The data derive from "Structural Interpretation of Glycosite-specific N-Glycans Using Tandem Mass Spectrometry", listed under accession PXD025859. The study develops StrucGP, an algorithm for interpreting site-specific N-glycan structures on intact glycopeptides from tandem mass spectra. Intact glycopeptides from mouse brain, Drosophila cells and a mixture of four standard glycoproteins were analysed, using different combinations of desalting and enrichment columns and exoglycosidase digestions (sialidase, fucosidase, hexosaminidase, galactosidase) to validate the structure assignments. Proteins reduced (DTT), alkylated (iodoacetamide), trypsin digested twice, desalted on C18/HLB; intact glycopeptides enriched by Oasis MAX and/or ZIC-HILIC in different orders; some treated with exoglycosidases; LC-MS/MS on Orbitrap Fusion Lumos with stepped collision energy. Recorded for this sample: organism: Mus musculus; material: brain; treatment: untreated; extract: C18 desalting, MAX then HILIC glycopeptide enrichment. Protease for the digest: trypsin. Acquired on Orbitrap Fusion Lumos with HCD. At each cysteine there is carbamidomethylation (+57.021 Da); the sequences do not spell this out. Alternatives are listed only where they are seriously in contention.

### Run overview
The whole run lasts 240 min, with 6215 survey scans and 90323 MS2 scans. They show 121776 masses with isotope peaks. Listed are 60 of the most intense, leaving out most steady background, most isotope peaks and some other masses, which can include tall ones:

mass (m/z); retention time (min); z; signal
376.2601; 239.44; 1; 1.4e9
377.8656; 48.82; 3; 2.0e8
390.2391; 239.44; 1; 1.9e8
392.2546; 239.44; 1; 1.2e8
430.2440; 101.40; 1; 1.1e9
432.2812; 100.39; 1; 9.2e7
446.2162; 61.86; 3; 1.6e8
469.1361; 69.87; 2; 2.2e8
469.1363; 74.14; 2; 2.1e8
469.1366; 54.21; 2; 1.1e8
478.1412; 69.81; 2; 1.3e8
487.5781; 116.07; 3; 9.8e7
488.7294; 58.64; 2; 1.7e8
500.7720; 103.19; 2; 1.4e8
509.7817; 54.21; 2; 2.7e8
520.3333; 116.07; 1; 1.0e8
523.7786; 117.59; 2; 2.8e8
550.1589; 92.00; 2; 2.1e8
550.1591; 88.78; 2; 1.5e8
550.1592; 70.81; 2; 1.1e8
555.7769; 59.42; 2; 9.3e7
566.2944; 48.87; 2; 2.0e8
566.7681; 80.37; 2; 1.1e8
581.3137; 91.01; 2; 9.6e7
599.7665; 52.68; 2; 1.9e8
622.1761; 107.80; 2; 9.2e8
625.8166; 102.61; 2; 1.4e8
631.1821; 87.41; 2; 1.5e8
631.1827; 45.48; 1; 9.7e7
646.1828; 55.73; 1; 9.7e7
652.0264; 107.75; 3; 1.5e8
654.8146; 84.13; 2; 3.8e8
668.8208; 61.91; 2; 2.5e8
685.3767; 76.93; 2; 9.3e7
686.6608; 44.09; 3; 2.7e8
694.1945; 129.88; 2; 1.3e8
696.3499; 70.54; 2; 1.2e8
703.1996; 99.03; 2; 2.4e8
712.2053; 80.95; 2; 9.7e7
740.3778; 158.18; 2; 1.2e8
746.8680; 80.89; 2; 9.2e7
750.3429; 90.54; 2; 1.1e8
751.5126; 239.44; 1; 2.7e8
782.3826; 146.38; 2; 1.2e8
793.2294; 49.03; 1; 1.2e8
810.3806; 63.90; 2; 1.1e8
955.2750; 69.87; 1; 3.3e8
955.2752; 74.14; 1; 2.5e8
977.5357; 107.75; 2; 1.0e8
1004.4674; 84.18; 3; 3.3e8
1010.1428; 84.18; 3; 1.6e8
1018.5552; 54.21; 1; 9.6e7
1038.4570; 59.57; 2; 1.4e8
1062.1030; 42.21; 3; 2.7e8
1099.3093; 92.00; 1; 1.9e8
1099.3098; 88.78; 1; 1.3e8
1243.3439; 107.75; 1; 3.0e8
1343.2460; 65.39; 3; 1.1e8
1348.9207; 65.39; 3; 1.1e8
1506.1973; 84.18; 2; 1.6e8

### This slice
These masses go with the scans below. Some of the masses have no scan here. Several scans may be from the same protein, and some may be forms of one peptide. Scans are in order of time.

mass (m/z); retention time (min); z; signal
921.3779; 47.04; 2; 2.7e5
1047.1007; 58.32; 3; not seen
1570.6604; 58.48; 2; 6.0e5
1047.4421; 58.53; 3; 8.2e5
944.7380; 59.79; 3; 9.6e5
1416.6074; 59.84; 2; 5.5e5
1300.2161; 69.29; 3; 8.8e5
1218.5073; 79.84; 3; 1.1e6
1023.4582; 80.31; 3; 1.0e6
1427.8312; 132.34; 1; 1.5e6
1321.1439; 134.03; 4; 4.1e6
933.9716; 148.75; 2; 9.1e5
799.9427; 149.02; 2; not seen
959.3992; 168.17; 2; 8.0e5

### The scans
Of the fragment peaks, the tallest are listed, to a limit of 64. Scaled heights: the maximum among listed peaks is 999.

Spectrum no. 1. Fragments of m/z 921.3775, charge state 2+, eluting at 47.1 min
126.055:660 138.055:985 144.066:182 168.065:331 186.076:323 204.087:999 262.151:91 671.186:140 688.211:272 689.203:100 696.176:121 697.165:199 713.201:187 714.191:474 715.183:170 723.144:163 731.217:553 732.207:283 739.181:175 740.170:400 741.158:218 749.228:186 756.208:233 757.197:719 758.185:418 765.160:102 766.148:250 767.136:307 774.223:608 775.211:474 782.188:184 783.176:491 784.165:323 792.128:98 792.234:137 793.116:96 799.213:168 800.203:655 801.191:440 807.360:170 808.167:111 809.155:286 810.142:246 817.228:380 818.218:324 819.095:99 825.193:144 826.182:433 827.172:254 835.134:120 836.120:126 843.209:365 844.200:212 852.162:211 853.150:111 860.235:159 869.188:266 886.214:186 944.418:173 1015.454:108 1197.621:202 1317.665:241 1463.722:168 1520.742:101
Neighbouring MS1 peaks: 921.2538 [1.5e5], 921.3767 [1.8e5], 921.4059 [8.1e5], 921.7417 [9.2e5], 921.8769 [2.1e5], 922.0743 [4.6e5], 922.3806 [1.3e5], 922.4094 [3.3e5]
Rank 1: DSEGWDHAHGGGTGDTSR
Confidence: 60%
Peak labels: [(944.418, "y10"), (807.360, "y9"), (1015.454, "y11"), (262.151, "y2")]

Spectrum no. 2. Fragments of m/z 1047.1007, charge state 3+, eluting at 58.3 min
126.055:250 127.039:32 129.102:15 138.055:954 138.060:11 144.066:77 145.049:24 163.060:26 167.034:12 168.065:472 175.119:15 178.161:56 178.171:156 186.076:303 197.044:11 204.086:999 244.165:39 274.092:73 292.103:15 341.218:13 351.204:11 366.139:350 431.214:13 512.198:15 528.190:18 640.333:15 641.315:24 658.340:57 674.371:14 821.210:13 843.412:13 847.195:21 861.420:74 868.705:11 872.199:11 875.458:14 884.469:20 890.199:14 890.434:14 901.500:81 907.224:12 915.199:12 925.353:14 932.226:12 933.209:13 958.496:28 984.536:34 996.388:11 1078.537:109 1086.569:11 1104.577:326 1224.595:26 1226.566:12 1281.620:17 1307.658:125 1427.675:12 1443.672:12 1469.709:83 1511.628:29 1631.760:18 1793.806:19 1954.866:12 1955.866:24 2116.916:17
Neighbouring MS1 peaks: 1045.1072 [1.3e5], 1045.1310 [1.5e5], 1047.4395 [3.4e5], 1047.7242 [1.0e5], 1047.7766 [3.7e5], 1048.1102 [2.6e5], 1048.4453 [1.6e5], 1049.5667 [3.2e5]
Rank 1: LNLTTDPK with an N-glycan of about 2238 Da, composition not settled
Confidence: 90%
Peak labels: [(204.086, "ox HexNAc"), (138.055, "ox HexNAc fragment"), (168.065, "ox HexNAc-2H2O"), (366.139, "ox HexHexNAc"), (1104.577, "Y1"), (186.076, "ox HexNAc-H2O"), (1307.658, "Y2"), (1469.709, "Y3"), (901.500, "Y0"), (144.066, "ox HexNAc fragment"), (274.092, "ox NeuAc-H2O"), (658.340, "b6"), (244.165, "y2"), (641.315, "b6-NH3"), (1793.806, "Y5"), (528.190, "ox Hex2HexNAc"), (1631.760, "Y4"), (129.102, "y1-H2O"), (292.103, "ox NeuAc"), (640.333, "b6-H2O"), (674.371, "y6"), (431.214, "int(LTTD)"), (341.218, "b3")]

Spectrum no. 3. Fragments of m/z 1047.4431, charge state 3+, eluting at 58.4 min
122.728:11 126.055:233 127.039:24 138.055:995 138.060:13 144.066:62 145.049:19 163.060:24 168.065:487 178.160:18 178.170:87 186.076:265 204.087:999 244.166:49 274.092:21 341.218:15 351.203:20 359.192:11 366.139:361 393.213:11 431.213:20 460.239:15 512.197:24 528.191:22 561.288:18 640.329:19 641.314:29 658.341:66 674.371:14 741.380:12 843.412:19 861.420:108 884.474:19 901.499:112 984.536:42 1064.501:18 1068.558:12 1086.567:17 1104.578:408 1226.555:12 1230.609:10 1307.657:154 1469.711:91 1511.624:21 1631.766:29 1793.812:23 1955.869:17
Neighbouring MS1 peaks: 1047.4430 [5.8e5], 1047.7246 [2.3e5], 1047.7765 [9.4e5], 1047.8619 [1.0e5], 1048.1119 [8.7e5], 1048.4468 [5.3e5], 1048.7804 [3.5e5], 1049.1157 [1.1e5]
Rank 1: LNLTTDPK, glycosylated (about 2239 Da of glycan, composition uncertain)
Confidence: 90%
Peak labels: [(204.087, "ox HexNAc"), (138.055, "ox HexNAc fragment"), (168.065, "ox HexNAc-2H2O"), (1104.578, "Y1"), (366.139, "ox HexHexNAc"), (186.076, "ox HexNAc-H2O"), (1307.657, "Y2"), (901.499, "Y0"), (1469.711, "Y3"), (658.341, "b6"), (144.066, "ox HexNAc fragment"), (244.166, "y2"), (1631.766, "Y4"), (641.314, "b6-NH3"), (512.197, "ox HexHexNAcFuc"), (1793.812, "Y5"), (528.191, "ox Hex2HexNAc"), (431.213, "int(LTTD)"), (640.329, "b6-H2O"), (561.288, "y5"), (341.218, "b3"), (460.239, "y4"), (674.371, "y6"), (359.192, "y3")]

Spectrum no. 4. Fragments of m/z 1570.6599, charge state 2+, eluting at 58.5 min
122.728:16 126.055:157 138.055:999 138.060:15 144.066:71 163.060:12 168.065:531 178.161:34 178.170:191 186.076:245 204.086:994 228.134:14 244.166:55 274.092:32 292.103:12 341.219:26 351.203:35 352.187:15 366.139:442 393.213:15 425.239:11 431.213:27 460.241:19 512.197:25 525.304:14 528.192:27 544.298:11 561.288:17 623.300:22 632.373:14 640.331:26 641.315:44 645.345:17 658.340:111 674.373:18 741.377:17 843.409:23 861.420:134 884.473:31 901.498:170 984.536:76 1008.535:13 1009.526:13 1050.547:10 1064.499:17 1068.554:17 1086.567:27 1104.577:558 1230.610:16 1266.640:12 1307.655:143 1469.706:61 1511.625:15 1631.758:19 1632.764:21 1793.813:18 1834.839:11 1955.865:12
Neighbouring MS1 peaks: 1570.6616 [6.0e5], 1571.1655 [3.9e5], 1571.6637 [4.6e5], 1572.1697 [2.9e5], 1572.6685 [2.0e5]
Rank 1: LNLTTDPK, glycosylated (about 2239 Da of glycan, composition uncertain)
Confidence: 90%
Peak labels: [(138.055, "ox HexNAc fragment"), (204.086, "ox HexNAc"), (1104.577, "Y1"), (168.065, "ox HexNAc-2H2O"), (366.139, "ox HexHexNAc"), (186.076, "ox HexNAc-H2O"), (901.498, "Y0"), (1307.655, "Y2"), (658.340, "b6"), (144.066, "ox HexNAc fragment"), (1469.706, "Y3"), (244.166, "y2"), (641.315, "b6-NH3"), (431.213, "int(LTTD)"), (528.192, "ox Hex2HexNAc"), (640.331, "b6-H2O"), (341.219, "b3"), (512.197, "ox HexHexNAcFuc"), (1632.764, "Y4 M+1"), (460.241, "y4"), (1631.758, "Y4"), (674.373, "y6"), (1793.813, "Y5"), (561.288, "y5"), (525.304, "b5-H2O"), (228.134, "b2"), (425.239, "b4-NH3")]

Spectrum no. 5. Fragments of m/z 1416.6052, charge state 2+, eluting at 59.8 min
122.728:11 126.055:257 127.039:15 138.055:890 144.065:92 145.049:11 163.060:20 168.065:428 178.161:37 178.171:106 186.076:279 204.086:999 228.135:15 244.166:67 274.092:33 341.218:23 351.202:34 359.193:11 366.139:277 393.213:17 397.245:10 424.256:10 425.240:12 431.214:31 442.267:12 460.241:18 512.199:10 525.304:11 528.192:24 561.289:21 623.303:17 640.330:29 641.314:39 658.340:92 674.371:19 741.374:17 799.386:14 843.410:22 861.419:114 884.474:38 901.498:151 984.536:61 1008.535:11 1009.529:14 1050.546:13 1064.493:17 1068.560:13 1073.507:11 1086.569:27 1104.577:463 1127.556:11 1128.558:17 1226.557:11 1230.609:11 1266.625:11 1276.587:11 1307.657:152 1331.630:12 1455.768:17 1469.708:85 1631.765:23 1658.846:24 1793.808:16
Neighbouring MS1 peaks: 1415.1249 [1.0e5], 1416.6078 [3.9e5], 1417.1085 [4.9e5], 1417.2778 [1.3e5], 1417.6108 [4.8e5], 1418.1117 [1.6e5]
Rank 1: LN[Glycan:HexNAc4Hex6Fuc1]LTTDPK
Confidence: 90%
Peak labels: [(204.086, "ox HexNAc"), (138.055, "ox HexNAc fragment"), (1104.577, "Y1"), (168.065, "ox HexNAc-2H2O"), (186.076, "ox HexNAc-H2O"), (366.139, "ox HexHexNAc"), (1307.657, "Y2"), (901.498, "Y0"), (658.340, "b6"), (144.065, "ox HexNAc fragment"), (1469.708, "Y3"), (244.166, "y2"), (641.314, "b6-NH3"), (431.214, "int(LTTD)"), (640.330, "b6-H2O"), (528.192, "ox Hex2HexNAc"), (1631.765, "Y4"), (341.218, "b3"), (561.289, "y5"), (674.371, "y6"), (460.241, "y4"), (1793.808, "Y5"), (228.135, "b2"), (442.267, "b4"), (425.240, "b4-NH3"), (359.193, "y3"), (525.304, "b5-H2O"), (424.256, "b4-H2O"), (512.199, "ox HexHexNAcFuc")]

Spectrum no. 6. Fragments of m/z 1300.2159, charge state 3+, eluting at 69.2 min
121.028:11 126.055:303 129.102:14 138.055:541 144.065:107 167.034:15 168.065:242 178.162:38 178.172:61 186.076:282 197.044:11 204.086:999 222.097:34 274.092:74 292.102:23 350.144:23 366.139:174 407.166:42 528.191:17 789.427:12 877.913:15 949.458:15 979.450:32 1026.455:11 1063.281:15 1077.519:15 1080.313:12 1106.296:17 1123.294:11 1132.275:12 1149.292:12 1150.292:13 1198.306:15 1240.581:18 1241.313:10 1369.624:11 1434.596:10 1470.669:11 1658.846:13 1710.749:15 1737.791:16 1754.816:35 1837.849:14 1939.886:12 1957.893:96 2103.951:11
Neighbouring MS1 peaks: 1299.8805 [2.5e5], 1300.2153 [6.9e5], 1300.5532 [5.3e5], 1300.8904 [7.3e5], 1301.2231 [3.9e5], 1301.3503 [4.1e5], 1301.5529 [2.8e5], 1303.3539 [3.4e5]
Rank 1: GN[Glycan:HexNAc6Hex3Fuc1NeuAc1]ITEYQCHQYITK isolated at M+2
Confidence: 90%
Peak labels: [(204.086, "ox HexNAc"), (138.055, "ox HexNAc fragment"), (186.076, "ox HexNAc-H2O"), (168.065, "ox HexNAc-2H2O"), (366.139, "ox HexHexNAc"), (144.065, "ox HexNAc fragment"), (1957.893, "Y1"), (274.092, "ox NeuAc-H2O"), (1754.816, "Y0"), (979.450, "Y1 2+"), (292.102, "ox NeuAc"), (1240.581, "y9"), (528.191, "ox Hex2HexNAc"), (877.913, "Y0 2+"), (1077.519, "y8"), (949.458, "y7"), (129.102, "y1-H2O"), (789.427, "y6"), (1369.624, "y10"), (1470.669, "y11"), (2103.951, "Y1+Fuc")]

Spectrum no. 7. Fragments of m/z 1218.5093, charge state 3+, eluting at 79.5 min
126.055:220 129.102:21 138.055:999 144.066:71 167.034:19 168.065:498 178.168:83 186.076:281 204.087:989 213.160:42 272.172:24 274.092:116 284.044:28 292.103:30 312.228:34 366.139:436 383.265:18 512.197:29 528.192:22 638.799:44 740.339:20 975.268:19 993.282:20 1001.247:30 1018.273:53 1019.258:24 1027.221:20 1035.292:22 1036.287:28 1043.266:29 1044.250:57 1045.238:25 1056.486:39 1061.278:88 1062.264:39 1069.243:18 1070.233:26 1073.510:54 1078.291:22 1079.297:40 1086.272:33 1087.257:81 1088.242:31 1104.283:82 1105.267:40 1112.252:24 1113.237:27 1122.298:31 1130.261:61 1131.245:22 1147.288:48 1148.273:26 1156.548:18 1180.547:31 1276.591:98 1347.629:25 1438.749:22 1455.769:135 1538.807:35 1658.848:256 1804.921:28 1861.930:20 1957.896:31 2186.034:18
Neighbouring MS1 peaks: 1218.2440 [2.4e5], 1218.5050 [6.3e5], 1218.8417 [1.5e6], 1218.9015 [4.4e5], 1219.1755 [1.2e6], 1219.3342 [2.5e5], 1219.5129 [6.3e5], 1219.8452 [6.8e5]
Rank 1: unassigned

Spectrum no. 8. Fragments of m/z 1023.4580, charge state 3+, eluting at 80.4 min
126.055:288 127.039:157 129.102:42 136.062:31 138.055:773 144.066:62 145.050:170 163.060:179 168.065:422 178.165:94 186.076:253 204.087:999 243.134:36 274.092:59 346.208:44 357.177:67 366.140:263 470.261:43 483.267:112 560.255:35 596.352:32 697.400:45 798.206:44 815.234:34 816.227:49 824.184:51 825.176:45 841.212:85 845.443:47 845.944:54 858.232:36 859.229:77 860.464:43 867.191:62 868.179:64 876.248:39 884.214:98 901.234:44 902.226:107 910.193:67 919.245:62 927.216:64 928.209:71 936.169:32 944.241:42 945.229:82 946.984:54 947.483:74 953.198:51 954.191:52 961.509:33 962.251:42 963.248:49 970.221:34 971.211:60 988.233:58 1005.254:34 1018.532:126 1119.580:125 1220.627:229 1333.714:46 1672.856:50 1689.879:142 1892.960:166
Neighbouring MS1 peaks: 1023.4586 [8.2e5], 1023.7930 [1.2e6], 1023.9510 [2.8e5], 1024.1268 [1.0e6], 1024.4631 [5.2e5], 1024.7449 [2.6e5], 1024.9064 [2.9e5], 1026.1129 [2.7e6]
Rank 1: LENITTGTYTIHAQK carrying about 1378 Da of N-glycan of unsettled composition
Confidence: 90%
Peak labels: [(204.087, "ox HexNAc"), (138.055, "ox HexNAc fragment"), (168.065, "ox HexNAc-2H2O"), (366.140, "ox HexHexNAc"), (186.076, "ox HexNAc-H2O"), (1220.627, "y11"), (1892.960, "Y1"), (1689.879, "Y0"), (1018.532, "y9"), (1119.580, "y10"), (483.267, "y4"), (947.483, "Y1 2+ M+1"), (357.177, "b3"), (144.066, "ox HexNAc fragment"), (845.944, "Y0 2+ M+1"), (946.984, "Y1 2+"), (845.443, "Y0 2+"), (1333.714, "y12"), (697.400, "y6"), (346.208, "y3"), (470.261, "b4"), (860.464, "y7"), (129.102, "y1-H2O"), (243.134, "b2"), (961.509, "y8"), (596.352, "y5")]

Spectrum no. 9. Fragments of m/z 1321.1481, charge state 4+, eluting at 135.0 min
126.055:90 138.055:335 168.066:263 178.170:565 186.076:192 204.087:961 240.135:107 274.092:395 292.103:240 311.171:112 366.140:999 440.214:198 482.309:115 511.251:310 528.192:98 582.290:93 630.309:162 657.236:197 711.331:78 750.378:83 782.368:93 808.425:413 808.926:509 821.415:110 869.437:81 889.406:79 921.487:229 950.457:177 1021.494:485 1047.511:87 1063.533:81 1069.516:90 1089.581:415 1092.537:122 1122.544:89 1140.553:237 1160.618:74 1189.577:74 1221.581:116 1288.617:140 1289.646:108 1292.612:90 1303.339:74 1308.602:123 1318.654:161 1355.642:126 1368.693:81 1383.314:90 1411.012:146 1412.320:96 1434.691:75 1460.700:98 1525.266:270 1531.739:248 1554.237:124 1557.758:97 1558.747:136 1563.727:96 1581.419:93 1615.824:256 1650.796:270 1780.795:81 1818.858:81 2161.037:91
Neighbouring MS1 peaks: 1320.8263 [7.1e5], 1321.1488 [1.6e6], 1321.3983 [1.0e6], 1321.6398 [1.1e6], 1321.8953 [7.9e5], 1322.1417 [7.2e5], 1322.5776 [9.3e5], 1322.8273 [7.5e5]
Rank 1: no reliable match

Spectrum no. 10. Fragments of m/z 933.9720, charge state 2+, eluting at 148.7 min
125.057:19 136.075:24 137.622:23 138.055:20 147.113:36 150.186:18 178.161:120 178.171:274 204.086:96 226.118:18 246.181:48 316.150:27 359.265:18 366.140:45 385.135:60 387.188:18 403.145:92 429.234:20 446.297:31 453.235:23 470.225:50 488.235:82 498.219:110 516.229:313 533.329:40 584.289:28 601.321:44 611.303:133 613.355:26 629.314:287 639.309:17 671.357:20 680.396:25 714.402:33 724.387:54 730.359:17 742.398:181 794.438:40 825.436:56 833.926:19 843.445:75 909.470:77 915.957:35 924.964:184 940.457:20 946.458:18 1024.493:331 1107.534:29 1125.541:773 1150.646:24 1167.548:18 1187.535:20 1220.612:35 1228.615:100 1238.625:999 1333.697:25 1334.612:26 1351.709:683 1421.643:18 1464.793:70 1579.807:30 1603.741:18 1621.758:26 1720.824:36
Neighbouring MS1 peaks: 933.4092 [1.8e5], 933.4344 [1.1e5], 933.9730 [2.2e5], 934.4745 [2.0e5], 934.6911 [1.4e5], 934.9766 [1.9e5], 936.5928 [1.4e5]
Rank 1: EASDIILTDDNFSSIVK
Confidence: 99%
Peak labels: [(1238.625, "y11"), (1125.541, "y10"), (1351.709, "y12"), (1024.493, "y9"), (516.229, "b5"), (629.314, "b6"), (924.964, "precursor-H2O 2+"), (742.398, "b7"), (611.303, "b6-H2O"), (498.219, "b5-H2O"), (403.145, "b4"), (488.235, "a5"), (909.470, "y8"), (843.445, "b8"), (1464.793, "y13"), (385.135, "b4-H2O"), (825.436, "b8-H2O"), (724.387, "b7-H2O"), (246.181, "y2"), (601.321, "a6"), (533.329, "y5"), (794.438, "y7"), (1720.824, "b16"), (147.113, "y1"), (1220.612, "y11-H2O"), (714.402, "a7"), (446.297, "y4"), (1579.807, "y14"), (1107.534, "y10-H2O"), (316.150, "int(SDI)"), (1621.758, "b15"), (1334.612, "b12"), (680.396, "y6"), (1333.697, "y12-H2O"), (429.234, "int(SDII)"), (1187.535, "b11"), (940.457, "b9-H2O"), (833.926, "y15 2+"), (359.265, "y3"), (1603.741, "b15-H2O"), (387.188, "int(ASDI)"), (1421.643, "b13")]

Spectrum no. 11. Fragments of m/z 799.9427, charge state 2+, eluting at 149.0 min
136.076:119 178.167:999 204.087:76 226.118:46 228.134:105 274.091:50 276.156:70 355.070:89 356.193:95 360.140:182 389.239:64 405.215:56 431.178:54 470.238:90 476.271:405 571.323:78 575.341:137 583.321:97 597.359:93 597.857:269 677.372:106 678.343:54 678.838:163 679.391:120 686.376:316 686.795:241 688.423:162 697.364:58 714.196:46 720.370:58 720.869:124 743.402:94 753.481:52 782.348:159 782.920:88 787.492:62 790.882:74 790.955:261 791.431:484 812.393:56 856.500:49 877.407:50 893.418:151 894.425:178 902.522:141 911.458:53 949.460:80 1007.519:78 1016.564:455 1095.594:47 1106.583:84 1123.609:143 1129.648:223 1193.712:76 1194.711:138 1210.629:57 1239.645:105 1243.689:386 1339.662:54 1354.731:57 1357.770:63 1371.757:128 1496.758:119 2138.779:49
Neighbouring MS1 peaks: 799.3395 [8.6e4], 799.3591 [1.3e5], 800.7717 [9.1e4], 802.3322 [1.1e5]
Rank 1: LNQNLNDVLVSLEK
Confidence: 99%
Peak labels: [(791.431, "precursor-NH3 2+"), (1016.564, "y9"), (476.271, "y4"), (1243.689, "y11"), (686.376, "y12 2+"), (1129.648, "y10"), (894.425, "b8-NH3"), (688.423, "y6"), (1123.609, "b10"), (902.522, "y8"), (575.341, "y5"), (1371.757, "y12"), (677.372, "y12-H2O 2+"), (228.134, "b2"), (583.321, "b5"), (356.193, "b3"), (743.402, "y13 2+"), (470.238, "b4"), (1106.583, "b10-NH3"), (1007.519, "b9-NH3"), (276.156, "y2"), (389.239, "y3"), (787.492, "y7"), (697.364, "b6"), (1210.629, "b11"), (1354.731, "y12-NH3"), (812.393, "b7"), (911.458, "b8")]

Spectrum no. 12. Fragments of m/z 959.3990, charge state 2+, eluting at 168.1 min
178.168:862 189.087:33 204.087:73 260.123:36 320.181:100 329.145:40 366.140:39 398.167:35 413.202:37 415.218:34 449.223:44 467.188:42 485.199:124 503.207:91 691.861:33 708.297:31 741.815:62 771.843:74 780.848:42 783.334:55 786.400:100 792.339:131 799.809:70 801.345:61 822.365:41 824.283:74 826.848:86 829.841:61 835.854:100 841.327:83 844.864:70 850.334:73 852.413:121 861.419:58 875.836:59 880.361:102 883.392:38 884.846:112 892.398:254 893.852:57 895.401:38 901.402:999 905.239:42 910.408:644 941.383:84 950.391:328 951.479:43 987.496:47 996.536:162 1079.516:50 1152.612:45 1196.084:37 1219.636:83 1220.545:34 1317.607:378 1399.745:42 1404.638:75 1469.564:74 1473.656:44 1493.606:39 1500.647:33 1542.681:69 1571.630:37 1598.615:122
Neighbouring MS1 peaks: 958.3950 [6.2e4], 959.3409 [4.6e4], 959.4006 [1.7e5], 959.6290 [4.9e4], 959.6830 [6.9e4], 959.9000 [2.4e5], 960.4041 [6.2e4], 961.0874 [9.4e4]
Rank 1: SATS[Phospho]SSPGS[Phospho]PLHSLETSL
Confidence: 40%
Lower-ranked matches: SATSS[Phospho]SPGS[Phospho]PLHSLETSL 25%; SATSS[Phospho]SPGS[Phospho]PIHSLETSL 25%
Peak labels for the first candidate: [(910.408, "precursor-H3PO4 2+"), (1317.607, "y12"), (950.391, "precursor-H2O 2+"), (996.536, "y9"), (1598.615, "b15"), (884.846, "b17-H2O 2+"), (880.361, "y16 2+"), (320.181, "y3"), (786.400, "y7"), (503.207, "b6-H3PO4"), (1219.636, "y12-H3PO4"), (841.327, "b16-H2O 2+"), (1404.638, "y13"), (824.283, "b9-H3PO4"), (1469.564, "b14"), (850.334, "b16 2+"), (844.864, "b17-H3PO4 2+"), (799.809, "b15 2+"), (801.345, "b16-H3PO4 2+"), (829.841, "y15 2+"), (893.852, "b17 2+"), (1473.656, "y14-H2O"), (449.223, "y4"), (780.848, "y15-H3PO4 2+"), (329.145, "b4-H3PO4"), (260.123, "b3"), (1220.545, "y11"), (1500.647, "b15-H3PO4"), (189.087, "int(TS)")]

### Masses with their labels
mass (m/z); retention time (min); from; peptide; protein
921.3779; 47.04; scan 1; DSEGWDHAHGGGTGDTSR (uncertain); Rph3a, if the peptide is right
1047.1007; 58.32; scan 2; LNLTTDPK with an N-glycan of about 2238 Da, composition not settled; Glg1
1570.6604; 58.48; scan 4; LNLTTDPK plus an N-glycan near 2239 Da; its composition is open; Glg1
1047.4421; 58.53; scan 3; LNLTTDPK with an N-glycan of about 2239 Da, composition not settled; Glg1
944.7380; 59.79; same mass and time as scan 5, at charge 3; LN[Glycan:HexNAc4Hex6Fuc1]LTTDPK; Glg1
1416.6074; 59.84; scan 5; LN[Glycan:HexNAc4Hex6Fuc1]LTTDPK; Glg1
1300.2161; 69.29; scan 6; GN[Glycan:HexNAc6Hex3Fuc1NeuAc1]ITEYQCHQYITK isolated at M+2; Glg1
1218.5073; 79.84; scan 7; unknown; -
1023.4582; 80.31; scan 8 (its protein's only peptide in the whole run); LENITTGTYTIHAQK carrying about 1378 Da of N-glycan of unsettled composition; Nomo1 (or a close relative) (rests on one peptide)
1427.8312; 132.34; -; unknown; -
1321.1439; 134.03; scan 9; unknown; -
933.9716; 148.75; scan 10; EASDIILTDDNFSSIVK; Atp2b2
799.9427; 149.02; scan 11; LNQNLNDVLVSLEK; Bin1
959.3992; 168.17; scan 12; SATS[Phospho]SSPGS[Phospho]PLHSLETSL (site uncertain); Atp2b2 (or a close relative)

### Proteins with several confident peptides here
- Scans 2, 3, 4, 5 and 6: 2 peptides of Golgi apparatus protein 1 (Glg1, Q61543). These scans cover residues 160-167 and 205-218 of its 1175 residues.
- Scans 10 and 12: 2 peptides of Plasma membrane calcium-transporting ATPase 2 (Atp2b2, Q9R0K7). These scans cover residues 802-818 and 1181-1198 of its 1198 residues. 1 of the peptides could also come from a close relative.